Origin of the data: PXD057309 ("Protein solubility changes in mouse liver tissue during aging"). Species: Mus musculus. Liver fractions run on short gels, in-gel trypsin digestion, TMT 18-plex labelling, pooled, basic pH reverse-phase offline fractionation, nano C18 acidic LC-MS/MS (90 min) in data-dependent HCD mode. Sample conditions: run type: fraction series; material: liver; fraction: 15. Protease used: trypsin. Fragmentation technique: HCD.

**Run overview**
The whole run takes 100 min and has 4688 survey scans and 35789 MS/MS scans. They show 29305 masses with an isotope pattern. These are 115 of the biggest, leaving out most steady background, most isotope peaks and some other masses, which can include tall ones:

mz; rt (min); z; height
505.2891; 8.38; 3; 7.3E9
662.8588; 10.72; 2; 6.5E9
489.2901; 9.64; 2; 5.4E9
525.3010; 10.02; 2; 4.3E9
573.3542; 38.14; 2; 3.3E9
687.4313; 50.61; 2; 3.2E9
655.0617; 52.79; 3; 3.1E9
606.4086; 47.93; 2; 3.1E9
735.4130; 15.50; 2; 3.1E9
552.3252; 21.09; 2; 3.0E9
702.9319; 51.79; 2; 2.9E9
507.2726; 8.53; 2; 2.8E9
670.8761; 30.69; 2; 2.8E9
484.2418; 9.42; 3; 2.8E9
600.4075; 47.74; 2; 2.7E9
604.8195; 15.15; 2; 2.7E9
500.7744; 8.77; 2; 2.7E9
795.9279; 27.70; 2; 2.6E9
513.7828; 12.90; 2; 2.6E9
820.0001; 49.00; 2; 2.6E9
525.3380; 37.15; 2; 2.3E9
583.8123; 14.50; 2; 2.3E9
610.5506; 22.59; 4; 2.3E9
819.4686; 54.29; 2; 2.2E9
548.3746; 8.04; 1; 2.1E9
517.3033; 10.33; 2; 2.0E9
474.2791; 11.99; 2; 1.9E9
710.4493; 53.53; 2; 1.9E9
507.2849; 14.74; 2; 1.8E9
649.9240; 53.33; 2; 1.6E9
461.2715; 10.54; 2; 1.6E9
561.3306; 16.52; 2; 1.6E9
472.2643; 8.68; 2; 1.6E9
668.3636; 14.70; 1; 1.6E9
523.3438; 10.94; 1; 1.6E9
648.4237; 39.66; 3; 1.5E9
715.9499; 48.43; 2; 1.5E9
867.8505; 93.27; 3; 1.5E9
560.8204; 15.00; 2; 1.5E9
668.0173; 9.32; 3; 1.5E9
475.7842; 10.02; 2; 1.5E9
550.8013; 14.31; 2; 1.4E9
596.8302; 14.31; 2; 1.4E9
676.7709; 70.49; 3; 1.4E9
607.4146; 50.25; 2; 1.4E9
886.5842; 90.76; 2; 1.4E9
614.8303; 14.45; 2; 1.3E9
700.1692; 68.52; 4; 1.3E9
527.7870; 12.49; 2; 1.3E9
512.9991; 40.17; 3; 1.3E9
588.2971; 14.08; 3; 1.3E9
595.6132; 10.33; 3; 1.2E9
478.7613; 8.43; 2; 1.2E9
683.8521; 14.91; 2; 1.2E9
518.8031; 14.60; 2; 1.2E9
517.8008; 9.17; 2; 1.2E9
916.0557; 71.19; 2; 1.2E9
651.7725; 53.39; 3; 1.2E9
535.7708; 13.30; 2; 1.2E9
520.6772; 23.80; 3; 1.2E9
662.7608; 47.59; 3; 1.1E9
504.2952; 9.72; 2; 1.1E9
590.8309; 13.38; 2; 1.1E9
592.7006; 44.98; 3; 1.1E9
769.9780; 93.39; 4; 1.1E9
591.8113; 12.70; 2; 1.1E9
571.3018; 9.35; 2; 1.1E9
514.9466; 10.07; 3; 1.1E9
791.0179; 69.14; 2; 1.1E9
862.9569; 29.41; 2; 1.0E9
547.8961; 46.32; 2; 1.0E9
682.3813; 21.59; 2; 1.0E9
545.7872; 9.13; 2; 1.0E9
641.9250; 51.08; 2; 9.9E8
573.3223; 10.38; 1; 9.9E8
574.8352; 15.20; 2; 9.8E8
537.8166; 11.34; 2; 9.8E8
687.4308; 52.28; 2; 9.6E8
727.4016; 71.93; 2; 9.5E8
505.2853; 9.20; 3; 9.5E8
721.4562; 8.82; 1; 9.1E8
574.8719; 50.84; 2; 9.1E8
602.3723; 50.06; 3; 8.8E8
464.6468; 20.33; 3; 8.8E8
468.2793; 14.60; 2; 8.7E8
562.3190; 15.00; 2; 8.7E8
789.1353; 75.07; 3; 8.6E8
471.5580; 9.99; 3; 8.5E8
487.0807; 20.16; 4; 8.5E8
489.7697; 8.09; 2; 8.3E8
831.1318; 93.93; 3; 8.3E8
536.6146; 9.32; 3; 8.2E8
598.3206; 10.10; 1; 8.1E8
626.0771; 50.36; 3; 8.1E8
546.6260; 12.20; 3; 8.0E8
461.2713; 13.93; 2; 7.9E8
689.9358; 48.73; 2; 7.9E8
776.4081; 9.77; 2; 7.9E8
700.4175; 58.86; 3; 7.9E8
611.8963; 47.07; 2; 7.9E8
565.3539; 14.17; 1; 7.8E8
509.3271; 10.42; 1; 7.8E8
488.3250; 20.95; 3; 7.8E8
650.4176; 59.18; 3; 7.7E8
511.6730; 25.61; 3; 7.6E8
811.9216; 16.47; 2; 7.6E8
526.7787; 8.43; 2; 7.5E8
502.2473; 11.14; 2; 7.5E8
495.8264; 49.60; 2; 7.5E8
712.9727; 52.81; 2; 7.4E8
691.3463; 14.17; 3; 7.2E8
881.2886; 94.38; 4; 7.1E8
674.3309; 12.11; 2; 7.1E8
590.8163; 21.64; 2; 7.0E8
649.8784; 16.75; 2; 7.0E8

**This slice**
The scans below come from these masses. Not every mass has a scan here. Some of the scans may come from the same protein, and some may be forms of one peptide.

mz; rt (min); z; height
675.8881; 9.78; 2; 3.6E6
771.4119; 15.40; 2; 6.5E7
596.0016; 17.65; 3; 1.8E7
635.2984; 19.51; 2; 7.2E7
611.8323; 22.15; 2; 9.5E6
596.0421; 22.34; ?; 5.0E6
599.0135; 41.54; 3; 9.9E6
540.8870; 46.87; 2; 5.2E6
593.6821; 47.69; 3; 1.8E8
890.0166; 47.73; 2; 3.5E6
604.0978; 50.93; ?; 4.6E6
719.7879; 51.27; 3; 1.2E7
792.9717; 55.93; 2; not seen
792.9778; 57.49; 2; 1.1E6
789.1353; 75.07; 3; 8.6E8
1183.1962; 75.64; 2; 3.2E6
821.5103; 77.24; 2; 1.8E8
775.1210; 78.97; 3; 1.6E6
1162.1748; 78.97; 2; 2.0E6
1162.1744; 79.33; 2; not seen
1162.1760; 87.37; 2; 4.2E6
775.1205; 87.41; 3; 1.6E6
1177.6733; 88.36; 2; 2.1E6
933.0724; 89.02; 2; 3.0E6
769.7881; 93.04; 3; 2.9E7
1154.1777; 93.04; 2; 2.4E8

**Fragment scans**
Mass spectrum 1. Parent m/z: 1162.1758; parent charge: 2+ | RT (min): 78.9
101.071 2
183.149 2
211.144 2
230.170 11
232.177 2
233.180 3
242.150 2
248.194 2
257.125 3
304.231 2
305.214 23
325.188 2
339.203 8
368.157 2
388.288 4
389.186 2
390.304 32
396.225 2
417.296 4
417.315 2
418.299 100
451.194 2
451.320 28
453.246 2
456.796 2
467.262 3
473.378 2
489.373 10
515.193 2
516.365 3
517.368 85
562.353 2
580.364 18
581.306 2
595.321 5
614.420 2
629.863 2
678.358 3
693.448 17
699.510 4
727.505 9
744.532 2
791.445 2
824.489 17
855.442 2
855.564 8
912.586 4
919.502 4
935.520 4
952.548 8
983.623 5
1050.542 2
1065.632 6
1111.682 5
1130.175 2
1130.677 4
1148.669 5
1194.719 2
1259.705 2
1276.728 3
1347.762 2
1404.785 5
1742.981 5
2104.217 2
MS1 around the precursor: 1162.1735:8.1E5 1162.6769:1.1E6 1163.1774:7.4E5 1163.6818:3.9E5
Leading candidate: (+304.21)-IVPLQGAQM(+15.99)LQMLEK(+304.21) (confidence 0.99)
Fragment matches: 101.071 immonium Q | 183.149 int. PL-CO | 211.144 int. PL | 242.150 int. LQ | 257.125 int. QGA | 305.214 intact tag | 339.203 int. PLQ | 389.186 int. QM(+15.99)L | 390.304 a1+ | 396.225 int. PLQG | 418.299 b1+ | 451.320 y1+ | 467.262 int. PLQGA | 489.373 a2+ | 517.368 b2+ | 562.353 y2-H2O+ | 580.364 y2+ | 595.321 int. PLQGAQ | 614.420 b3+ | 693.448 y3+ | 699.510 a4+ | 727.505 b4+ | 824.489 y4+ | 855.564 b5+ | 912.586 b6+ | 935.520 y5-NH3+ | 952.548 y5+ | 983.623 b7+ | 1065.632 y6+ | 1111.682 b8+ | 1130.175 parent-CH4SO++ | 1130.677 parent-CH4SO++ M+1 | 1148.669 y7-CH4SO+ | 1194.719 b9-CH4SO+ | 1276.728 y8-CH4SO+ | 1347.762 y9-CH4SO+ | 1404.785 y10-CH4SO+ | 1742.981 y13-CH4SO+

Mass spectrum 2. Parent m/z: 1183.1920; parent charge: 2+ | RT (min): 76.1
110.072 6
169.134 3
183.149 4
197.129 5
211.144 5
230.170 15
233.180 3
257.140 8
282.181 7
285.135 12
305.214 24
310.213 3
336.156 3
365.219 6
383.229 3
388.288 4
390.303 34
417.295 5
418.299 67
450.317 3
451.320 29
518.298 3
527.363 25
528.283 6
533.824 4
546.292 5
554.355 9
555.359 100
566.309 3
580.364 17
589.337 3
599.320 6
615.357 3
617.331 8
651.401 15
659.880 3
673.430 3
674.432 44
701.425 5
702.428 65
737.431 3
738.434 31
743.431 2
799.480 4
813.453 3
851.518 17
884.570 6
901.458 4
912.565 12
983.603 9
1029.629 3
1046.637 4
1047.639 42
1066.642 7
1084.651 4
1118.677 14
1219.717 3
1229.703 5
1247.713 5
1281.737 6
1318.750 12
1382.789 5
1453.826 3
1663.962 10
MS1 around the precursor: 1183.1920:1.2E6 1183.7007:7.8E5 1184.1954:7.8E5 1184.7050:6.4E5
Leading candidate: (+304.21)-IHFPLATYAPVISAEK(+304.21) (confidence 0.99)
Fragment matches: 110.072 immonium H | 169.134 int. PV-CO | 183.149 int. PL-CO | 197.129 int. PV | 211.144 int. PL | 257.140 int. HF-CO | 282.181 int. PLA | 285.135 int. HF | 305.214 intact tag | 310.213 int. PVI | 336.156 int. ATY | 383.229 int. PLAT | 390.303 a1+ | 418.299 b1+ | 451.320 y1+ | 527.363 a2+ | 546.292 int. PLATY | 555.359 b2+ | 580.364 y2+ | 615.357 b8-H2O++ | 617.331 int. PLATYA | 651.401 y3+ | 659.880 b9++ | 674.432 a3+ | 702.428 b3+ | 738.434 y4+ | 799.480 b4+ | 851.518 y5+ | 884.570 a5+ | 912.565 b5+ | 983.603 b6+ | 1029.629 y7-H2O+ | 1047.639 y7+ | 1066.642 b7-H2O+ | 1084.651 b7+ | 1118.677 y8+ | 1219.717 a8+ | 1229.703 b8-H2O+ | 1247.713 b8+ | 1281.737 y9+ | 1318.750 b9+ | 1382.789 y10+ | 1453.826 y11+ | 1663.962 y13+

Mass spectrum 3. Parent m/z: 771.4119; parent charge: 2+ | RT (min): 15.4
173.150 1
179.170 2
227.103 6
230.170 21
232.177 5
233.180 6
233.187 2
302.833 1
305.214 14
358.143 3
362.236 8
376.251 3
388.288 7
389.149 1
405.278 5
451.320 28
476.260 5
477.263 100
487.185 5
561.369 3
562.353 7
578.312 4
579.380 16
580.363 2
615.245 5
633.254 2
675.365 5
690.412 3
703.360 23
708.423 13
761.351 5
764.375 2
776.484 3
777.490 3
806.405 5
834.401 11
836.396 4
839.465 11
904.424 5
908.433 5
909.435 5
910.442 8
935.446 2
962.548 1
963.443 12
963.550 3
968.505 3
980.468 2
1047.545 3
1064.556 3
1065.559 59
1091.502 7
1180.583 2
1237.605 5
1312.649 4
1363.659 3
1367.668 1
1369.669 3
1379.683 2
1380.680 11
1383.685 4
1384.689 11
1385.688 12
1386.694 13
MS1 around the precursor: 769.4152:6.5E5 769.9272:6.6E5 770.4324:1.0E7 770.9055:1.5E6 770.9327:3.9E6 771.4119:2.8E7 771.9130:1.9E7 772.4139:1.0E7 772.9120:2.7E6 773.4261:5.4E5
Leading candidate: (+304.21)-GDPEMEQK(+304.21) (confidence 0.99)
Fragment matches: 227.103 int. PE | 305.214 intact tag | 358.143 int. PEM | 362.236 b1+ | 389.149 int. MEQ | 451.320 y1+ | 477.263 b2+ | 487.185 int. PEME | 561.369 y2-H2O+ | 562.353 y2-NH3+ | 579.380 y2+ | 615.245 int. PEMEQ | 675.365 a4+ | 690.412 y3-H2O+ | 703.360 b4+ | 708.423 y3+ | 806.405 a5+ | 834.401 b5+ | 839.465 y4+ | 935.446 a6+ | 963.443 b6+ | 968.505 y5+ | 1047.545 y6-H2O+ | 1065.559 y6+ | 1091.502 b7+ | 1180.583 y7+

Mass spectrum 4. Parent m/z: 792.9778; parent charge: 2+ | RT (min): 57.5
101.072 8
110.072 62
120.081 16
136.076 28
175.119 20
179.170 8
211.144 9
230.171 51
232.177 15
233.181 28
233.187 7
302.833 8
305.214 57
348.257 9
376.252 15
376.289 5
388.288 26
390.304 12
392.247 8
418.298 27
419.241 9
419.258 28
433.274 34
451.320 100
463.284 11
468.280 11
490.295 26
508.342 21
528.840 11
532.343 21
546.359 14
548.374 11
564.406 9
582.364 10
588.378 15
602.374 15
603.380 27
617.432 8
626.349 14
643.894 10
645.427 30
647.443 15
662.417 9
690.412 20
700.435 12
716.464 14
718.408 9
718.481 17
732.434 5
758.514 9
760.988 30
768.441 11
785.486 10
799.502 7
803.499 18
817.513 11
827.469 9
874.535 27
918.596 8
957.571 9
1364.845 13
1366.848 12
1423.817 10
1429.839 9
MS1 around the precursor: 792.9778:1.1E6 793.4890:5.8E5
Leading candidate: (+304.21)-QVLATWMK(+304.21) (confidence 0.99)
Fragment matches: 101.072 immonium Q | 305.214 intact tag | 433.274 b1+ | 451.320 y1+ | 532.343 b2+ | 582.364 y2+ | 617.432 a3+ | 645.427 b3+ | 716.464 b4+ | 768.441 y3+ | 799.502 b5-H2O+ | 817.513 b5+

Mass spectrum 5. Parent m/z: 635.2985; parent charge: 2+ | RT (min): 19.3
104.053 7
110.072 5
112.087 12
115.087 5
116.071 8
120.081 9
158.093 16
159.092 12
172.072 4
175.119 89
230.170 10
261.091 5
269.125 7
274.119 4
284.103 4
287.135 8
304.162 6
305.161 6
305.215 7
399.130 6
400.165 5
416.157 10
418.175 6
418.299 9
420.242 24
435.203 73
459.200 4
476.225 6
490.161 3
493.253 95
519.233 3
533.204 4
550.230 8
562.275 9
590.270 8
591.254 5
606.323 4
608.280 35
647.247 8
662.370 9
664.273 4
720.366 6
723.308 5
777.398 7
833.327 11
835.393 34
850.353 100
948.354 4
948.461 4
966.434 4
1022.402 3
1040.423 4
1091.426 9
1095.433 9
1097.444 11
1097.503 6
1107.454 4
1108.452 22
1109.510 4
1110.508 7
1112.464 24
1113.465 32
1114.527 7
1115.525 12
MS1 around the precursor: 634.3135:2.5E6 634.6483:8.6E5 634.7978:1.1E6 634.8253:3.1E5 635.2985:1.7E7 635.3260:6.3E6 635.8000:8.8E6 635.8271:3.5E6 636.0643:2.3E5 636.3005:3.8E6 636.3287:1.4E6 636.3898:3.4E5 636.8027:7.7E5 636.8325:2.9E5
Leading candidate: (+304.21)-DWNDMER (confidence 0.99)
Fragment matches: 104.053 immonium M | 112.087 immonium R-NH3 | 158.093 y1-NH3+ | 159.092 immonium W | 175.119 y1+ | 261.091 int. ME | 287.135 y2-NH3+ | 304.162 y2+ | 305.215 intact tag | 416.157 int. WND | 418.175 y3-NH3+ | 420.242 b1+ | 435.203 y3+ | 490.161 int. NDME | 533.204 y4-NH3+ | 550.230 y4+ | 606.323 b2+ | 647.247 y5-NH3+ | 664.273 y5+ | 720.366 b3+ | 833.327 y6-NH3+ | 835.393 b4+ | 850.353 y6+ | 966.434 b5+

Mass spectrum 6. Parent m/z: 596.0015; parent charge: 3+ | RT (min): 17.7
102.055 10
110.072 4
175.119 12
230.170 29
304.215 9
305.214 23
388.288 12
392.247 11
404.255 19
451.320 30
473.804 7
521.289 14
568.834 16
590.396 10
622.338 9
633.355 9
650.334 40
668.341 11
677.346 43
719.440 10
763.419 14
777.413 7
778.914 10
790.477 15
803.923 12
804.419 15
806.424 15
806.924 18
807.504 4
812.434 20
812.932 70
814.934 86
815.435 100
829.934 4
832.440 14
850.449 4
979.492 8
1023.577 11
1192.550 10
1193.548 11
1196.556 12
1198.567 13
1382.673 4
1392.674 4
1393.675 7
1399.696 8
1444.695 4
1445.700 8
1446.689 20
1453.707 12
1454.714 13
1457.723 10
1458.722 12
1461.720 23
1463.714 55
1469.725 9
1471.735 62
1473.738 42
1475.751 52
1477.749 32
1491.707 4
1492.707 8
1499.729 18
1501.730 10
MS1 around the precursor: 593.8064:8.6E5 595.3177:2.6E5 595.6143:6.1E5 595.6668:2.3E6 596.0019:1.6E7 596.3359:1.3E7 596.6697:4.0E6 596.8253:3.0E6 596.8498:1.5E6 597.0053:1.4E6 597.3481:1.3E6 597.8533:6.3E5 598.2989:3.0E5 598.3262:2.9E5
Leading candidate: (+304.21)-SEELSEAERK(+304.21) (confidence 0.99)
Fragment matches: 102.055 immonium E | 304.215 y2++ | 305.214 intact tag | 392.247 b1+ | 404.255 y4++ | 451.320 y1+ | 521.289 b2+ | 568.834 y7++ | 590.396 y2-NH3+ | 622.338 a3+ | 633.355 y8++ | 650.334 b3+ | 668.341 b9++ | 719.440 y3-NH3+ | 763.419 b4+ | 790.477 y4-NH3+ | 807.504 y4+ | 832.440 b5-H2O+ | 850.449 b5+ | 979.492 b6+ | 1023.577 y6+

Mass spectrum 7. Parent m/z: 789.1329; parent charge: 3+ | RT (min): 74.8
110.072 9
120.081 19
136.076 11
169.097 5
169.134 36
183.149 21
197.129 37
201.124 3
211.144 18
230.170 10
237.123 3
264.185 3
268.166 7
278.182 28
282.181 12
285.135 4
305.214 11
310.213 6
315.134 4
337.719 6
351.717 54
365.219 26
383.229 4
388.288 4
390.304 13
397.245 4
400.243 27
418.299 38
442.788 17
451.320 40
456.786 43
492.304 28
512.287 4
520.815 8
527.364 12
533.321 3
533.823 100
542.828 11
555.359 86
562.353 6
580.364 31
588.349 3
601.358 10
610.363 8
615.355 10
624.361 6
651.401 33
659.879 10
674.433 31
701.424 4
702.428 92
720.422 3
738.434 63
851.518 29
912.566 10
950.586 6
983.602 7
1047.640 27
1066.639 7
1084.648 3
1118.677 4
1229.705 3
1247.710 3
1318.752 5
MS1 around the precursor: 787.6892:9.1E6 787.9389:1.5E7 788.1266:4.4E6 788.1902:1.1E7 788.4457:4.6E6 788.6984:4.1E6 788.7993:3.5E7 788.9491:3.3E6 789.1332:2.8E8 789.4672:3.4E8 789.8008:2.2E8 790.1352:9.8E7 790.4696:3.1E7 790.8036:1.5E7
The same neutral mass as scan 2, in a different charge state. The peaks in common include scan 2's b9++, y1+, y2+, y3+, y4+, y5+, y7+ and y8+.
Leading candidate: (+304.21)-IHFPLATYAPVISAEK(+304.21) (confidence 0.99)
Fragment matches: 110.072 immonium H | 120.081 immonium F | 136.076 immonium Y | 169.097 int. AP | 169.134 int. PV-CO | 183.149 int. PL-CO | 197.129 int. PV | 201.124 int. IS | 211.144 int. PL | 268.166 int. APV | 278.182 b2++ | 282.181 int. PLA | 285.135 int. HF | 305.214 intact tag | 310.213 int. PVI | 351.717 b3++ | 383.229 int. PLAT | 390.304 a1+ | 397.245 int. PVIS | 400.243 b4++ | 418.299 b1+ | 451.320 y1+ | 456.786 b5++ | 492.304 b6++ | 527.364 a2+ | 533.823 b7-H2O++ | 542.828 b7++ | 555.359 b2+ | 562.353 y2-H2O+ | 580.364 y2+ | 615.355 b8-H2O++ | 624.361 b8++ | 651.401 y3+ | 659.879 b9++ | 674.433 a3+ | 702.428 b3+ | 720.422 y4-H2O+ | 738.434 y4+ | 851.518 y5+ | 912.566 b5+ | 950.586 y6+ | 983.602 b6+ | 1047.640 y7+ | 1066.639 b7-H2O+ | 1084.648 b7+ | 1118.677 y8+ | 1229.705 b8-H2O+ | 1247.710 b8+ | 1318.752 b9+

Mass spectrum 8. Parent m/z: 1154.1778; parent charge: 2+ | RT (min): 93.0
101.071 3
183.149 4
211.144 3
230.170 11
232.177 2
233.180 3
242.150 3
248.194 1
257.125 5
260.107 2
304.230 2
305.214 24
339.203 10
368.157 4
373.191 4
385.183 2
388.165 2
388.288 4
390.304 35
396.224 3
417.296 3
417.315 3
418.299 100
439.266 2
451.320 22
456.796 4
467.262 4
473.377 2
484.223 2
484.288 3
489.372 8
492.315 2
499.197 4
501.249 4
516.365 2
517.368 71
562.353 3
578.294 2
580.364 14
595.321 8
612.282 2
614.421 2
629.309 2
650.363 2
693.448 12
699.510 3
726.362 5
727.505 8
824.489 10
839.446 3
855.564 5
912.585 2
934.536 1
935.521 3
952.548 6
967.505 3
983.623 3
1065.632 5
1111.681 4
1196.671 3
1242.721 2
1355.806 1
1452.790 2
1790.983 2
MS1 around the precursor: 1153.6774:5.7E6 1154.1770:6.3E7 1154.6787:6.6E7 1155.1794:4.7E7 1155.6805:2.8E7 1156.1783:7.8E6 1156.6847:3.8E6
Relative to scan 1, the neutral mass is about 16.00 Da lighter. Recurring here: that scan's b7+, b8+, y1+, y2+, y3+, y4+, y5+ and y6+.
Leading candidate: (+304.21)-IVPLQGAQMLQMLEK(+304.21) (confidence 0.99)
Fragment matches: 101.071 immonium Q | 183.149 int. PL-CO | 211.144 int. PL | 242.150 int. LQ | 257.125 int. QGA | 260.107 int. QM | 305.214 intact tag | 339.203 int. PLQ | 373.191 int. QML | 385.183 int. QGAQ | 388.165 int. GAQM | 390.304 a1+ | 396.224 int. PLQG | 418.299 b1+ | 451.320 y1+ | 467.262 int. PLQGA | 489.372 a2+ | 501.249 int. QMLQ | 517.368 b2+ | 562.353 y2-H2O+ | 580.364 y2+ | 595.321 int. PLQGAQ | 614.421 b3+ | 693.448 y3+ | 699.510 a4+ | 727.505 b4+ | 824.489 y4+ | 855.564 b5+ | 912.585 b6+ | 934.536 y5-H2O+ | 935.521 y5-NH3+ | 952.548 y5+ | 983.623 b7+ | 1065.632 y6+ | 1111.681 b8+ | 1196.671 y7+ | 1242.721 b9+ | 1355.806 b10+ | 1452.790 y10+ | 1790.983 y13+

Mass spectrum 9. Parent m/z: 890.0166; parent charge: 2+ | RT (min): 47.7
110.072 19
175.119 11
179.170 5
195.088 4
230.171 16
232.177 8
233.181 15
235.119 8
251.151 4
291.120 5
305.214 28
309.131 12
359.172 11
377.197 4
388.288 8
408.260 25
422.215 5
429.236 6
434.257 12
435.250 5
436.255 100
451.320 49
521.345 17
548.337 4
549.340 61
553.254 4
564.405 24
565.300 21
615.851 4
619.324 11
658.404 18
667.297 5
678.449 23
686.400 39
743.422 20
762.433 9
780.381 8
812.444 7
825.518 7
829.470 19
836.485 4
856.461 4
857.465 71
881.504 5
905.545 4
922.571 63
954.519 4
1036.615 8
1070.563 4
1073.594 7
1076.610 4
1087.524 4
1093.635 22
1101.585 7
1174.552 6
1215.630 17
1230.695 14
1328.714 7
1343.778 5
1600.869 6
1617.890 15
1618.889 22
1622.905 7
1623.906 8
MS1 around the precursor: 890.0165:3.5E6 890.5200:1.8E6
Leading candidate: (+304.21)-MIHGNPFNLK(+304.21) (confidence 0.99)
Fragment matches: 110.072 immonium H | 195.088 int. HG | 251.151 int. IH | 305.214 intact tag | 309.131 int. HGN | 359.172 int. NPF | 408.260 a1+ | 422.215 int. IHGN | 429.236 b5++ | 436.255 b1+ | 451.320 y1+ | 521.345 a2+ | 549.340 b2+ | 564.405 y2+ | 615.851 y8++ | 658.404 a3+ | 678.449 y3+ | 686.400 b3+ | 743.422 b4+ | 825.518 y4+ | 829.470 a5+ | 857.465 b5+ | 881.504 parent-NH3++ | 905.545 y5-NH3+ | 922.571 y5+ | 954.519 b6+ | 1036.615 y6+ | 1073.594 a7+ | 1076.610 y7-NH3+ | 1093.635 y7+ | 1101.585 b7+ | 1215.630 b8+ | 1230.695 y8+ | 1328.714 b9+ | 1343.778 y9+

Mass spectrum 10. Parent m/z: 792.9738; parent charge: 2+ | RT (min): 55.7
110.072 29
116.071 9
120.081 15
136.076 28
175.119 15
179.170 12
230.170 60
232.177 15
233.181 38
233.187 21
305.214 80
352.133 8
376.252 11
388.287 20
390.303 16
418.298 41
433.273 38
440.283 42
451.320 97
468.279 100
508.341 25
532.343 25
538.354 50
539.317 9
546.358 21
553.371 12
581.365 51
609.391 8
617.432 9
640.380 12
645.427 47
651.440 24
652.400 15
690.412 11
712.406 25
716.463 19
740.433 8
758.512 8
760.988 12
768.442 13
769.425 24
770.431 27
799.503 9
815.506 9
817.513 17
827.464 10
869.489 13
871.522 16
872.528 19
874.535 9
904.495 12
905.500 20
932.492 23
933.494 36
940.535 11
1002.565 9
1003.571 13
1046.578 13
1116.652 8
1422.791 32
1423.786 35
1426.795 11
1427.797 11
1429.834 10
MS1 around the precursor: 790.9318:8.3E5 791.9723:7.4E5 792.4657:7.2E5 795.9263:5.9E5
The same precursor as scan 4, but 2 min earlier. Shared peaks include that scan's b1+, b2+, b3+, b4+, b5+, y1+ and y3+.
Leading candidate: (+304.21)-QVLATWMK(+304.21) (confidence 0.99)
Fragment matches: 305.214 intact tag | 433.273 b1+ | 451.320 y1+ | 532.343 b2+ | 617.432 a3+ | 645.427 b3+ | 716.463 b4+ | 768.442 y3+ | 799.503 b5-H2O+ | 817.513 b5+ | 869.489 y4+ | 940.535 y5+
Likely also present: (+304.21)-YIMGYISK(+304.21) (2+), giving 538.354 y2+ | 581.365 b2+ | 651.440 y3+ | 712.406 b3+ | 769.425 b4+ | 871.522 y5+ | 932.492 b5+ | 1002.565 y6+

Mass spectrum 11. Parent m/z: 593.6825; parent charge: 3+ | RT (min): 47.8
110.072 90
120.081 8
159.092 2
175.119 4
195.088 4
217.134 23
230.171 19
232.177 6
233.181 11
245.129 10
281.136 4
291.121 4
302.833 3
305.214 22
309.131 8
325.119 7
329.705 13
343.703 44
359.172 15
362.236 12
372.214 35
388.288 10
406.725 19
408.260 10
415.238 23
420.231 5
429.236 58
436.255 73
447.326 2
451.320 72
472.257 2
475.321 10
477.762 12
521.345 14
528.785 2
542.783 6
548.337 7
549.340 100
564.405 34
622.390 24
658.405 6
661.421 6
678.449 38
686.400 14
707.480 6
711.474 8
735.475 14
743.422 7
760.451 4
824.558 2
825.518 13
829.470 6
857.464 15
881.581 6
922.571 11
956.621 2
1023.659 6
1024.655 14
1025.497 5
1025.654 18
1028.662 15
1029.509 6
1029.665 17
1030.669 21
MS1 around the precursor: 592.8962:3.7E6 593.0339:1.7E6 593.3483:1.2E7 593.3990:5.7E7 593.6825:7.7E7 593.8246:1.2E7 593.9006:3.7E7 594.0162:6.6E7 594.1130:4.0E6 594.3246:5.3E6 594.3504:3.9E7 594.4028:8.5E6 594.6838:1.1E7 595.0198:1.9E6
The same neutral mass as scan 9, in a different charge state and at about the same time. The peaks in common include that scan's b4+, b5+, b5++, y1+, y2+, y3+, y4+ and y5+.
Leading candidate: (+304.21)-MIHGNPFNLK(+304.21) (confidence 0.99)
Fragment matches: 110.072 immonium H | 120.081 immonium F | 195.088 int. HG | 217.134 int. PF-CO | 245.129 int. PF | 305.214 intact tag | 309.131 int. HGN | 343.703 b3++ | 359.172 int. NPF | 372.214 b4++ | 408.260 a1+ | 420.231 b5-H2O++ | 429.236 b5++ | 436.255 b1+ | 451.320 y1+ | 472.257 int. PFNL | 477.762 b6++ | 521.345 a2+ | 542.783 b7-NH3++ | 549.340 b2+ | 564.405 y2+ | 658.405 a3+ | 661.421 y3-NH3+ | 678.449 y3+ | 686.400 b3+ | 743.422 b4+ | 825.518 y4+ | 829.470 a5+ | 857.464 b5+ | 922.571 y5+

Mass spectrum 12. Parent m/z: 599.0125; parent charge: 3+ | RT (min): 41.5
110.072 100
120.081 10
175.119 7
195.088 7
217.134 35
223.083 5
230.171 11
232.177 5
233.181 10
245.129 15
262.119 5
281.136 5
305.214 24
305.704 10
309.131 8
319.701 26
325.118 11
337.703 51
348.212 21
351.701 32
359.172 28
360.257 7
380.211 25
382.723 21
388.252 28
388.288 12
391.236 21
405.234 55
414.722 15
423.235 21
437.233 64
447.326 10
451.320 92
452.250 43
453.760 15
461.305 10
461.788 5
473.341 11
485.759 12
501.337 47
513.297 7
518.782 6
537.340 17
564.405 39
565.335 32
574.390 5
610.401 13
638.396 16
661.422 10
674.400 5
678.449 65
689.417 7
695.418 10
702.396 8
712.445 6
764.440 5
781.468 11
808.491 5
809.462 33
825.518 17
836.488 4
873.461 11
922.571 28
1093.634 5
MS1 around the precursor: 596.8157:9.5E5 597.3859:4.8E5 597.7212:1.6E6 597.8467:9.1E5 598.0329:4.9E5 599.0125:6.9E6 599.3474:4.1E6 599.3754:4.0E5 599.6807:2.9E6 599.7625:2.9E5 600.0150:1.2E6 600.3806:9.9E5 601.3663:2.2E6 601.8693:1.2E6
Against scan 11, the neutral mass is about 15.99 Da heavier. The peaks in common include scan 11's y1+, y2+, y3+, y4+ and y5+. Shifted by that mass, divided by the ion's charge: that scan's b1+ to 452.250, b2+ to 565.335, b3+ to 702.396, b3++ to 351.701, b4++ to 380.211.
Leading candidate: (+304.21)-M(+15.99)IHGNPFNLK(+304.21) (confidence 0.99)
Fragment matches: 110.072 immonium H | 120.081 immonium F | 195.088 int. HG | 217.134 int. PF-CO | 245.129 int. PF | 262.119 int. FN | 305.214 intact tag | 309.131 int. HGN | 351.701 b3++ | 359.172 int. NPF | 380.211 b4++ | 437.233 b5++ | 451.320 y1+ | 452.250 b1+ | 461.788 y5++ | 485.759 b6++ | 501.337 b2-CH4SO+ | 537.340 a2+ | 564.405 y2+ | 565.335 b2+ | 638.396 b3-CH4SO+ | 661.422 y3-NH3+ | 674.400 a3+ | 678.449 y3+ | 695.418 b4-CH4SO+ | 702.396 b3+ | 808.491 y4-NH3+ | 809.462 b5-CH4SO+ | 825.518 y4+ | 873.461 b5+ | 922.571 y5+ | 1093.634 y7+

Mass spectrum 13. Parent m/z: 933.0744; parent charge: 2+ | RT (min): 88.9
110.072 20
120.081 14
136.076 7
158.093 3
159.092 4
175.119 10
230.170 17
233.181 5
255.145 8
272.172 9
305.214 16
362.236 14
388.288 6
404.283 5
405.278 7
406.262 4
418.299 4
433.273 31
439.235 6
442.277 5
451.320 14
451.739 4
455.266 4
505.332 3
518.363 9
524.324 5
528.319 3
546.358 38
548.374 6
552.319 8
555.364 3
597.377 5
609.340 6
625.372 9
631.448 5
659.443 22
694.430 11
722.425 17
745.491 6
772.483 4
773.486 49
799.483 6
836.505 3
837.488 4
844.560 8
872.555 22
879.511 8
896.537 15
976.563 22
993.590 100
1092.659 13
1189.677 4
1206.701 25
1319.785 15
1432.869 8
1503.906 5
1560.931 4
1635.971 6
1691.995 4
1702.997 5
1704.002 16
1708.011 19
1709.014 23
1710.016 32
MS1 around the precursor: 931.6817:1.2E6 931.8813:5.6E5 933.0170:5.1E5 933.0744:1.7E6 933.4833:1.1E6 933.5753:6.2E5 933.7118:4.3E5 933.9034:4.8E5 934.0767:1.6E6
Leading candidate: (+304.21)-GALINVPPPFLGLPR (confidence 0.99)
Fragment matches: 120.081 immonium F | 158.093 y1-NH3+ | 175.119 y1+ | 255.145 y2-NH3+ | 272.172 y2+ | 305.214 intact tag | 362.236 b1+ | 405.278 a2+ | 433.273 b2+ | 439.235 int. PPPF | 442.277 y4+ | 455.266 int. PPFL | 518.363 a3+ | 528.319 int. PFLGL | 546.358 b3+ | 552.319 int. PPPFL | 555.364 y5+ | 609.340 int. PPPFLG | 625.372 int. PPFLGL | 631.448 a4+ | 659.443 b4+ | 745.491 a5+ | 773.486 b5+ | 799.483 y7+ | 844.560 a6+ | 872.555 b6+ | 879.511 y8-NH3+ | 896.537 y8+ | 976.563 y9-NH3+ | 993.590 y9+ | 1092.659 y10+ | 1189.677 y11-NH3+ | 1206.701 y11+ | 1319.785 y12+ | 1432.869 y13+ | 1503.906 y14+

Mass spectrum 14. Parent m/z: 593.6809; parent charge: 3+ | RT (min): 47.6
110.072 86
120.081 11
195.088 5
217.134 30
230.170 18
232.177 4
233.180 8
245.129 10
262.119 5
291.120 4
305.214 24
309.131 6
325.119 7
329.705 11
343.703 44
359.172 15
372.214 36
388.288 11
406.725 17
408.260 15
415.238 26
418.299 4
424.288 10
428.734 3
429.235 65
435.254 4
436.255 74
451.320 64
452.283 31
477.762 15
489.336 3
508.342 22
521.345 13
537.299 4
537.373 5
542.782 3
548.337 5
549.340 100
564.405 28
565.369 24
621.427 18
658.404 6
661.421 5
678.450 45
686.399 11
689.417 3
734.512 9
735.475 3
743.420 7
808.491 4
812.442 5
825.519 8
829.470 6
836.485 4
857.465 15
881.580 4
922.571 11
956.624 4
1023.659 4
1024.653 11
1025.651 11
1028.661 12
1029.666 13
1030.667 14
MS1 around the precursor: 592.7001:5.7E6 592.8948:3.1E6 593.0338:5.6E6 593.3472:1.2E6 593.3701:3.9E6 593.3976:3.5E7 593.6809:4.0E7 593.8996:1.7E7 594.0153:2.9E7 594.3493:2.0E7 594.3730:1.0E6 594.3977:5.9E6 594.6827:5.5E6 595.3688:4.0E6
The same neutral mass as scan 9, in a different charge state and at about the same time. Recurring here: scan 9's b4+, b5+, b5++, y1+, y2+, y3+, y4+ and y5+.
Leading candidate: (+304.21)-MIHGNPFNLK(+304.21) (confidence 0.99)
Fragment matches: 110.072 immonium H | 120.081 immonium F | 195.088 int. HG | 217.134 int. PF-CO | 245.129 int. PF | 262.119 int. FN | 305.214 intact tag | 309.131 int. HGN | 343.703 b3++ | 359.172 int. NPF | 372.214 b4++ | 408.260 a1+ | 429.235 b5++ | 436.255 b1+ | 451.320 y1+ | 477.762 b6++ | 521.345 a2+ | 542.782 b7-NH3++ | 549.340 b2+ | 564.405 y2+ | 658.404 a3+ | 661.421 y3-NH3+ | 678.450 y3+ | 686.399 b3+ | 743.420 b4+ | 808.491 y4-NH3+ | 825.519 y4+ | 829.470 a5+ | 857.465 b5+ | 922.571 y5+

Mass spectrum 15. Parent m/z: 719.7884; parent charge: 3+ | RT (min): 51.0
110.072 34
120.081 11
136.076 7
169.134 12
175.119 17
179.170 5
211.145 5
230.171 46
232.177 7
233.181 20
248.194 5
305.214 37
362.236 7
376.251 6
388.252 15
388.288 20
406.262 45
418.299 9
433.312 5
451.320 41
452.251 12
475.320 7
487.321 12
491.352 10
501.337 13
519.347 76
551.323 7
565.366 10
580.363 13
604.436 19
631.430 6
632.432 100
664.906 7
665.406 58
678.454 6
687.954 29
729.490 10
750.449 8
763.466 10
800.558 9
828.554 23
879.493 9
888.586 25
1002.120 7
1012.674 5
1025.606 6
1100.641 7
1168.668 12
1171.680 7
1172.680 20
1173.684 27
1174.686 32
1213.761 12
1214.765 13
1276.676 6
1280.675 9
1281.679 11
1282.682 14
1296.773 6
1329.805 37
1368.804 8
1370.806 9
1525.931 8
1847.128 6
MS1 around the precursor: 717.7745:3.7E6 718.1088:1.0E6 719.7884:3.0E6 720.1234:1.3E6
Leading candidate: (+304.21)-TLLPVPGYK(+304.21)EK(+304.21) (confidence 0.99)
Fragment matches: 136.076 immonium Y | 211.145 int. LP | 305.214 intact tag | 406.262 b1+ | 433.312 y1-H2O+ | 451.320 y1+ | 491.352 a2+ | 501.337 b2-H2O+ | 519.347 b2+ | 580.363 y2+ | 604.436 a3+ | 632.432 b3+ | 665.406 y6++ | 729.490 b4+ | 750.449 int. PGYK(+304.21) | 763.466 y8++ | 800.558 a5+ | 828.554 b5+ | 879.493 int. PGYK(+304.21)E | 1012.674 y3+ | 1329.805 y6+ | 1525.931 y8+

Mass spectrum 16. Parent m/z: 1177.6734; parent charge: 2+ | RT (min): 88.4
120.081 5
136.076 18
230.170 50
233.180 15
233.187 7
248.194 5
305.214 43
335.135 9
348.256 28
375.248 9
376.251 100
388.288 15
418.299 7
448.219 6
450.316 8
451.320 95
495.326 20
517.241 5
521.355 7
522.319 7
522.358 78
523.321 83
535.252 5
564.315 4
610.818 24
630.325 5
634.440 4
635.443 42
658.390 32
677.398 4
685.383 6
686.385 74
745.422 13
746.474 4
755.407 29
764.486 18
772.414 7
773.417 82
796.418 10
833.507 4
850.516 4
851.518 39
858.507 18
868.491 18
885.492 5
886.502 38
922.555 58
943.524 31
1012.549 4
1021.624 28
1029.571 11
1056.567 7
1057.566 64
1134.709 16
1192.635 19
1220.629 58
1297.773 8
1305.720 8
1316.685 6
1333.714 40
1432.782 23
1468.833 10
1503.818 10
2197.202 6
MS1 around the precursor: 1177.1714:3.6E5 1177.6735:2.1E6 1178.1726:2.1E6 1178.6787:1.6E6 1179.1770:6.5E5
Leading candidate: (+304.21)-AFYSLGNYLVASEIAK(+304.21) (confidence 0.99)
Fragment matches: 120.081 immonium F | 136.076 immonium Y | 305.214 intact tag | 335.135 int. GNY | 348.256 a1+ | 376.251 b1+ | 448.219 int. LGNY | 451.320 y1+ | 495.326 a2+ | 522.358 y2+ | 523.321 b2+ | 635.443 y3+ | 658.390 a3+ | 686.385 b3+ | 745.422 a4+ | 746.474 y4-H2O+ | 755.407 b4-H2O+ | 764.486 y4+ | 773.417 b4+ | 833.507 y5-H2O+ | 851.518 y5+ | 858.507 a5+ | 868.491 b5-H2O+ | 886.502 b5+ | 922.555 y6+ | 943.524 b6+ | 1021.624 y7+ | 1029.571 a7+ | 1057.566 b7+ | 1134.709 y8+ | 1192.635 a8+ | 1220.629 b8+ | 1297.773 y9+ | 1305.720 a9+ | 1316.685 b9-NH3+ | 1333.714 b9+ | 1432.782 b10+ | 1468.833 y11+ | 1503.818 b11+

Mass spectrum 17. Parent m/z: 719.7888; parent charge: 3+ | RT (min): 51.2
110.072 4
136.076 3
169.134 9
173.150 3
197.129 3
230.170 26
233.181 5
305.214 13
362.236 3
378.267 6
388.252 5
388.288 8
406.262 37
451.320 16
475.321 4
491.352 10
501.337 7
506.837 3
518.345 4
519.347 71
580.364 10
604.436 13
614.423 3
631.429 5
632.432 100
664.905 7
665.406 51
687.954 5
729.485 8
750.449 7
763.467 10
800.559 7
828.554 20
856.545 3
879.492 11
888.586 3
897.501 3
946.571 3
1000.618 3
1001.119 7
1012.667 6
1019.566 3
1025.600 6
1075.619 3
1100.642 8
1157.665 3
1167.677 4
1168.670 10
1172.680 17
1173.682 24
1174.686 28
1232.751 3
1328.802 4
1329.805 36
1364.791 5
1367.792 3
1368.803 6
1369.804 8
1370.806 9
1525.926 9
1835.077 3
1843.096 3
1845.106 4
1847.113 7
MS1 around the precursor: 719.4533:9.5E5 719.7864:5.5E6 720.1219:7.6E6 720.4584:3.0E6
The same precursor as scan 15 and at about the same time. The peaks in common include that scan's b5+, y1+, y2+, y3+, y6+, y6++, y8+ and y8++.
Leading candidate: (+304.21)-TLLPVPGYK(+304.21)EK(+304.21) (confidence 0.99)
Fragment matches: 136.076 immonium Y | 169.134 int. PV-CO | 197.129 int. PV | 305.214 intact tag | 378.267 a1+ | 406.262 b1+ | 451.320 y1+ | 491.352 a2+ | 501.337 b2-H2O+ | 506.837 y3++ | 519.347 b2+ | 580.364 y2+ | 604.436 a3+ | 614.423 b3-H2O+ | 632.432 b3+ | 665.406 y6++ | 729.485 b4+ | 750.449 int. PGYK(+304.21) | 763.467 y8++ | 800.559 a5+ | 828.554 b5+ | 879.492 int. PGYK(+304.21)E | 946.571 int. PVPGYK(+304.21) | 1012.667 y3+ | 1232.751 y5+ | 1329.805 y6+ | 1525.926 y8+

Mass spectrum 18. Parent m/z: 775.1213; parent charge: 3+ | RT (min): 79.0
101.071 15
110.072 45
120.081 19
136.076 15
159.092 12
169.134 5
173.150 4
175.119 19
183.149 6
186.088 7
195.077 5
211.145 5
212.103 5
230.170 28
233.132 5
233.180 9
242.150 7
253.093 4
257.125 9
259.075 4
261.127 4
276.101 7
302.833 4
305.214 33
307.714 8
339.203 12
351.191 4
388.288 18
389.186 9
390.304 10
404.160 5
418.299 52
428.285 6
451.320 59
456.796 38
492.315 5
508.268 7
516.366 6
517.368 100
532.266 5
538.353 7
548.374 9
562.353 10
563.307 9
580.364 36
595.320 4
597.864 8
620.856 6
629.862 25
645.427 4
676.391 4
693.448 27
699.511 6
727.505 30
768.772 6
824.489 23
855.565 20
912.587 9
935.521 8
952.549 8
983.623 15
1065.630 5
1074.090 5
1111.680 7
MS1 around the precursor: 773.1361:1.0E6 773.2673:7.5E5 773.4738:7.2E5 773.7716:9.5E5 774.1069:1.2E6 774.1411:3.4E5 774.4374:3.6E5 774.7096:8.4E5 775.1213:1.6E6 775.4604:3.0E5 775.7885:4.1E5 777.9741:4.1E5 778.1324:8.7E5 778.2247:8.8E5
The same neutral mass as scan 1, in a different charge state and at about the same time. Shared peaks include scan 1's b7+, b8+, y1+, y2+, y3+, y4+, y5+ and y6+.
Leading candidate: (+304.21)-IVPLQGAQM(+15.99)LQMLEK(+304.21) (confidence 0.99)
Fragment matches: 101.071 immonium Q | 183.149 int. PL-CO | 186.088 int. QG | 211.145 int. PL | 233.132 int. M(+15.99)L-CO | 242.150 int. LQ | 257.125 int. QGA | 261.127 int. M(+15.99)L | 276.101 int. QM(+15.99) | 305.214 intact tag | 339.203 int. PLQ | 389.186 int. QM(+15.99)L | 390.304 a1+ | 404.160 int. GAQM(+15.99) | 418.299 b1+ | 451.320 y1+ | 517.368 b2+ | 562.353 y2-H2O+ | 580.364 y2+ | 595.320 int. PLQGAQ | 693.448 y3+ | 699.511 a4+ | 727.505 b4+ | 824.489 y4+ | 855.565 b5+ | 912.587 b6+ | 935.521 y5-NH3+ | 952.549 y5+ | 983.623 b7+ | 1065.630 y6+ | 1111.680 b8+

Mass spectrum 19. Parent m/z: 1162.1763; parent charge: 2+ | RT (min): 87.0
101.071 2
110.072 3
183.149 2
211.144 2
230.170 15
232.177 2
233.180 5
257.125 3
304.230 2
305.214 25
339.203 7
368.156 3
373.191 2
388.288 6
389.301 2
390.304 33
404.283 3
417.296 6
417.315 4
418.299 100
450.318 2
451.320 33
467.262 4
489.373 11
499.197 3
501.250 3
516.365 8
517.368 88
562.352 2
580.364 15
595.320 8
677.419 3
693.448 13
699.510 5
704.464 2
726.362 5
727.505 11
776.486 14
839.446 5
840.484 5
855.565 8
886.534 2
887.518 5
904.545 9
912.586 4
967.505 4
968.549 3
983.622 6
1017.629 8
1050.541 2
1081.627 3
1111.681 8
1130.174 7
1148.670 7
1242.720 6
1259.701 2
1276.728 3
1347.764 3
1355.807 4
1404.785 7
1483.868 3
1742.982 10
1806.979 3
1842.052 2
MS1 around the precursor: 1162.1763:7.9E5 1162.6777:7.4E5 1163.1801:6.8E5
Same precursor as scan 1, but 8 min later. A modification may sit on another residue here, which would move the fragments between the two sites. Recurring here: scan 1's b4+, b5+, b6+, b7+, b8+, y1+, y2+ and y3+.
Leading candidate: (+304.21)-IVPLQGAQMLQM(+15.99)LEK(+304.21) (confidence 0.99)
Fragment matches: 101.071 immonium Q | 183.149 int. PL-CO | 211.144 int. PL | 257.125 int. QGA | 305.214 intact tag | 339.203 int. PLQ | 373.191 int. QML | 390.304 a1+ | 418.299 b1+ | 451.320 y1+ | 467.262 int. PLQGA | 489.373 a2+ | 501.250 int. QMLQ | 517.368 b2+ | 562.352 y2-H2O+ | 580.364 y2+ | 595.320 int. PLQGAQ | 693.448 y3+ | 699.510 a4+ | 727.505 b4+ | 776.486 y4-CH4SO+ | 840.484 y4+ | 855.565 b5+ | 904.545 y5-CH4SO+ | 912.586 b6+ | 968.549 y5+ | 983.622 b7+ | 1017.629 y6-CH4SO+ | 1081.627 y6+ | 1111.681 b8+ | 1130.174 parent-CH4SO++ | 1148.670 y7-CH4SO+ | 1242.720 b9+ | 1276.728 y8-CH4SO+ | 1347.764 y9-CH4SO+ | 1355.807 b10+ | 1404.785 y10-CH4SO+ | 1483.868 b11+ | 1742.982 y13-CH4SO+ | 1806.979 y13+ | 1842.052 y14-CH4SO+

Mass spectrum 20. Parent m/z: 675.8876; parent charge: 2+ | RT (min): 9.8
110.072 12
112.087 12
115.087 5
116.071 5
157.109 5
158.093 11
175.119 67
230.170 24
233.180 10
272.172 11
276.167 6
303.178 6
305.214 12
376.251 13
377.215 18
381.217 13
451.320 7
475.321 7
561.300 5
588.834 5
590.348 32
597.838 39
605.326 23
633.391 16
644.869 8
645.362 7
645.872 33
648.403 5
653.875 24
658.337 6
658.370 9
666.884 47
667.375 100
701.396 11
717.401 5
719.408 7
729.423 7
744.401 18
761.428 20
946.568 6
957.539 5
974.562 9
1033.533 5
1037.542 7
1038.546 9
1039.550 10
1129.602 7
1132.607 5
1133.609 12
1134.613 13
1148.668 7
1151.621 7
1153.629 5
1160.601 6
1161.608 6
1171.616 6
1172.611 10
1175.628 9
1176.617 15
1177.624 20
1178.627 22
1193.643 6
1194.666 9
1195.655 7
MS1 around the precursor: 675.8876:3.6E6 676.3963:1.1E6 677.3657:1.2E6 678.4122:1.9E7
Leading candidate: (+304.21)-AVDRVETTR (confidence 0.99)
Fragment matches: 112.087 immonium R-NH3 | 157.109 y1-H2O+ | 158.093 y1-NH3+ | 175.119 y1+ | 276.167 y2+ | 305.214 intact tag | 376.251 b1+ | 377.215 y3+ | 381.217 y6++ | 475.321 b2+ | 588.834 b8++ | 590.348 b3+ | 605.326 y5+ | 666.884 parent-H2O++ | 667.375 parent-NH3++ | 729.423 b4-NH3+ | 744.401 y6-NH3+ | 761.428 y6+ | 946.568 a6+ | 957.539 b6-NH3+ | 974.562 b6+

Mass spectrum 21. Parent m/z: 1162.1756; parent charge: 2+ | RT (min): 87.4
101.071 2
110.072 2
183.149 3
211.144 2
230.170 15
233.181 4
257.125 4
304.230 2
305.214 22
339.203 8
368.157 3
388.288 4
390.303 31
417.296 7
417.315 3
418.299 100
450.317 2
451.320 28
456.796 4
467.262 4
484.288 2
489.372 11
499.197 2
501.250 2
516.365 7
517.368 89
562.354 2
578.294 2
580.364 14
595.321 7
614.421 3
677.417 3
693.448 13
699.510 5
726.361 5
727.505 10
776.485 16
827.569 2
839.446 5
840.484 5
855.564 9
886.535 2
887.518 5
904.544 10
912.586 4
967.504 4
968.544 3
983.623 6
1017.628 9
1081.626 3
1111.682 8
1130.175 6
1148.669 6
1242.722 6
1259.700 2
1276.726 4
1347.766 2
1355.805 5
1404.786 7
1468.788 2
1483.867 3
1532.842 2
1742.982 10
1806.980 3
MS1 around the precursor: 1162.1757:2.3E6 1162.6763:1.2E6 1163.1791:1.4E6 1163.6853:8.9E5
Same precursor as scan 1, but 9 min later. A modification may sit on another residue here, which would move the fragments between the two sites. Shared peaks include that scan's b4+, b5+, b6+, b7+, b8+, y1+, y2+ and y3+.
Leading candidate: (+304.21)-IVPLQGAQMLQM(+15.99)LEK(+304.21) (confidence 0.99)
Fragment matches: 101.071 immonium Q | 183.149 int. PL-CO | 211.144 int. PL | 257.125 int. QGA | 305.214 intact tag | 339.203 int. PLQ | 390.303 a1+ | 418.299 b1+ | 451.320 y1+ | 467.262 int. PLQGA | 489.372 a2+ | 501.250 int. QMLQ | 517.368 b2+ | 562.354 y2-H2O+ | 580.364 y2+ | 595.321 int. PLQGAQ | 614.421 b3+ | 693.448 y3+ | 699.510 a4+ | 727.505 b4+ | 776.485 y4-CH4SO+ | 827.569 a5+ | 840.484 y4+ | 855.564 b5+ | 904.544 y5-CH4SO+ | 912.586 b6+ | 968.544 y5+ | 983.623 b7+ | 1017.628 y6-CH4SO+ | 1081.626 y6+ | 1111.682 b8+ | 1130.175 parent-CH4SO++ | 1148.669 y7-CH4SO+ | 1242.722 b9+ | 1276.726 y8-CH4SO+ | 1347.766 y9-CH4SO+ | 1355.805 b10+ | 1404.786 y10-CH4SO+ | 1468.788 y10+ | 1483.867 b11+ | 1532.842 y11-CH4SO+ | 1742.982 y13-CH4SO+ | 1806.980 y13+

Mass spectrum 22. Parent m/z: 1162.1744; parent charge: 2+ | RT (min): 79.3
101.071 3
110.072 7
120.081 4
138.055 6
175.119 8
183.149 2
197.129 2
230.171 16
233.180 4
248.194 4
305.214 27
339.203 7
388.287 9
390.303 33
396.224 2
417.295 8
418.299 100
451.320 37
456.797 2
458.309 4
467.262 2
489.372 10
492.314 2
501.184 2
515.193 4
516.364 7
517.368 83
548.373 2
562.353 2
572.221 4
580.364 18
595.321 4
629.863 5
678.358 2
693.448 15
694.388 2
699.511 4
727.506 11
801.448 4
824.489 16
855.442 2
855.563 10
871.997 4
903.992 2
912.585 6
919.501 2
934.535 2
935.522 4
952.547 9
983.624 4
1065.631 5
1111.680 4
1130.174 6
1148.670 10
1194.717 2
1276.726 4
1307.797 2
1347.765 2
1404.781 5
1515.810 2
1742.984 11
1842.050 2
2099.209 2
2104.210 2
The same precursor as scan 21, but 8 min earlier. A modification may sit on another residue here, which would move the fragments between the two sites. Recurring here: that scan's b4+, b5+, b6+, b7+, b8+, y1+, y2+ and y3+.
Leading candidate: (+304.21)-IVPLQGAQM(+15.99)LQMLEK(+304.21) (confidence 0.99)
Fragment matches: 101.071 immonium Q | 197.129 int. VP | 305.214 intact tag | 339.203 int. PLQ | 390.303 a1+ | 396.224 int. PLQG | 418.299 b1+ | 451.320 y1+ | 467.262 int. PLQGA | 489.372 a2+ | 517.368 b2+ | 562.353 y2-H2O+ | 580.364 y2+ | 595.321 int. PLQGAQ | 693.448 y3+ | 699.511 a4+ | 727.506 b4+ | 824.489 y4+ | 855.563 b5+ | 871.997 y13-CH4SO++ | 903.992 y13++ | 912.585 b6+ | 934.535 y5-H2O+ | 935.522 y5-NH3+ | 952.547 y5+ | 983.624 b7+ | 1065.631 y6+ | 1111.680 b8+ | 1130.174 parent-CH4SO++ | 1148.670 y7-CH4SO+ | 1194.717 b9-CH4SO+ | 1276.726 y8-CH4SO+ | 1307.797 b10-CH4SO+ | 1347.765 y9-CH4SO+ | 1404.781 y10-CH4SO+ | 1742.984 y13-CH4SO+ | 1842.050 y14-CH4SO+

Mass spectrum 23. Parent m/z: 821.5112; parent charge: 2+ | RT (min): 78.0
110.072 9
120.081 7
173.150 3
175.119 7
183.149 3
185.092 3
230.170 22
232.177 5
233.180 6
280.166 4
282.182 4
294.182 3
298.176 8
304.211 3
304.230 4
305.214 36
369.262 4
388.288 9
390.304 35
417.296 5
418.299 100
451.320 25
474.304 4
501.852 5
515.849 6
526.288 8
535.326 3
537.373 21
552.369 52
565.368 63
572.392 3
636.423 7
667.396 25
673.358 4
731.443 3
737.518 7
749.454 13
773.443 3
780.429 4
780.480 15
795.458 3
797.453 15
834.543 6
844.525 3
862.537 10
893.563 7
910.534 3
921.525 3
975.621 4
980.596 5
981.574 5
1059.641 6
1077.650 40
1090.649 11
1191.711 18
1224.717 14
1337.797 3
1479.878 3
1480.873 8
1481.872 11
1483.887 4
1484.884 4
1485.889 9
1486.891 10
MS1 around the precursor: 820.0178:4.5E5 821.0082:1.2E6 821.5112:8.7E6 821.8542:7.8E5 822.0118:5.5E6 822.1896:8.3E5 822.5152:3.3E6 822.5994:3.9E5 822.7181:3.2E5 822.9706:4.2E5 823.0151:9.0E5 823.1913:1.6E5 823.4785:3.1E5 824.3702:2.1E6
Leading candidate: (+304.21)-LFPSLLDTK(+304.21) (confidence 0.99)
Fragment matches: 120.081 immonium F | 185.092 int. PS | 280.166 int. PSL-H2O | 298.176 int. PSL | 305.214 intact tag | 390.304 a1+ | 418.299 b1+ | 451.320 y1+ | 526.288 int. PSLLD | 537.373 a2+ | 552.369 y2+ | 565.368 b2+ | 667.396 y3+ | 731.443 b4-H2O+ | 749.454 b4+ | 780.480 y4+ | 834.543 a5+ | 844.525 b5-H2O+ | 862.537 b5+ | 893.563 y5+ | 975.621 b6+ | 980.596 y6+ | 1059.641 y7-H2O+ | 1077.650 y7+ | 1090.649 b7+ | 1224.717 y8+

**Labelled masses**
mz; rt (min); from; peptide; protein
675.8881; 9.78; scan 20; (+304.21)-AVDRVETTR; Pfas
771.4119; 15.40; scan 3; (+304.21)-GDPEMEQK(+304.21); Pfas
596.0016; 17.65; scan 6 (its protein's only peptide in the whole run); (+304.21)-SEELSEAERK(+304.21); Cygb (rests on one peptide)
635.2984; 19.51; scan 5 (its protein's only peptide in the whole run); (+304.21)-DWNDMER; Actr1b (or a close relative) (rests on one peptide)
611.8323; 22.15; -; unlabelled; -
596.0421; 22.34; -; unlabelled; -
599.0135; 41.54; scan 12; (+304.21)-M(+15.99)IHGNPFNLK(+304.21); Glyat
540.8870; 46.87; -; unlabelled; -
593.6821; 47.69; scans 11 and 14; (+304.21)-MIHGNPFNLK(+304.21); Glyat
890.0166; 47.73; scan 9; (+304.21)-MIHGNPFNLK(+304.21); Glyat
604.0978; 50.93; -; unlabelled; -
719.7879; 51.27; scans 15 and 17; (+304.21)-TLLPVPGYK(+304.21)EK(+304.21); Vars1
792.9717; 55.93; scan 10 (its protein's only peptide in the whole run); (+304.21)-QVLATWMK(+304.21); Nt5dc2 (rests on one peptide)
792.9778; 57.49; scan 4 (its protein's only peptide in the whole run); (+304.21)-QVLATWMK(+304.21); Nt5dc2 (rests on one peptide)
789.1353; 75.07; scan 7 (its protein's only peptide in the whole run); (+304.21)-IHFPLATYAPVISAEK(+304.21); Tuba4a (or a close relative) (rests on one peptide)
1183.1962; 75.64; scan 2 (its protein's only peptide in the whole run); (+304.21)-IHFPLATYAPVISAEK(+304.21); Tuba4a (or a close relative) (rests on one peptide)
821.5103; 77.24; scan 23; (+304.21)-LFPSLLDTK(+304.21); Glyat
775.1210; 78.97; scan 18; (+304.21)-IVPLQGAQM(+15.99)LQMLEK(+304.21); Glyat
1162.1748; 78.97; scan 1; (+304.21)-IVPLQGAQM(+15.99)LQMLEK(+304.21); Glyat
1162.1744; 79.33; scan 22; (+304.21)-IVPLQGAQM(+15.99)LQMLEK(+304.21); Glyat
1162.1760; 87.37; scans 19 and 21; (+304.21)-IVPLQGAQMLQM(+15.99)LEK(+304.21); Glyat
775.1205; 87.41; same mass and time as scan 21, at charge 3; (+304.21)-IVPLQGAQMLQM(+15.99)LEK(+304.21); Glyat
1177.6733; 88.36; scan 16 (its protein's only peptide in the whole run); (+304.21)-AFYSLGNYLVASEIAK(+304.21); Cmpk2 (rests on one peptide)
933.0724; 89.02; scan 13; (+304.21)-GALINVPPPFLGLPR; Vars1
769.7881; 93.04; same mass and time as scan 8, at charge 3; (+304.21)-IVPLQGAQMLQMLEK(+304.21); Glyat
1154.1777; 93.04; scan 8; (+304.21)-IVPLQGAQMLQMLEK(+304.21); Glyat

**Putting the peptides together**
- Scans 1, 8, 9, 11, 12, 14, 18, 19, 21, 22 and 23: 3 peptides of Glycine N-acyltransferase (Glyat, Q91XE0). These scans cover residues 2-16, 35-44 and 143-151 of its 296 residues.
- Scans 3 and 20: 2 peptides of Phosphoribosylformylglycinamidine synthase (Pfas, Q5SUR0). These scans cover residues 115-123 and 487-494 of its 1337 residues.
- Scans 13, 15 and 17: 2 peptides of Valine--tRNA ligase (Vars1, Q9Z1Q9). These scans cover residues 498-508 and 618-632 of its 1263 residues.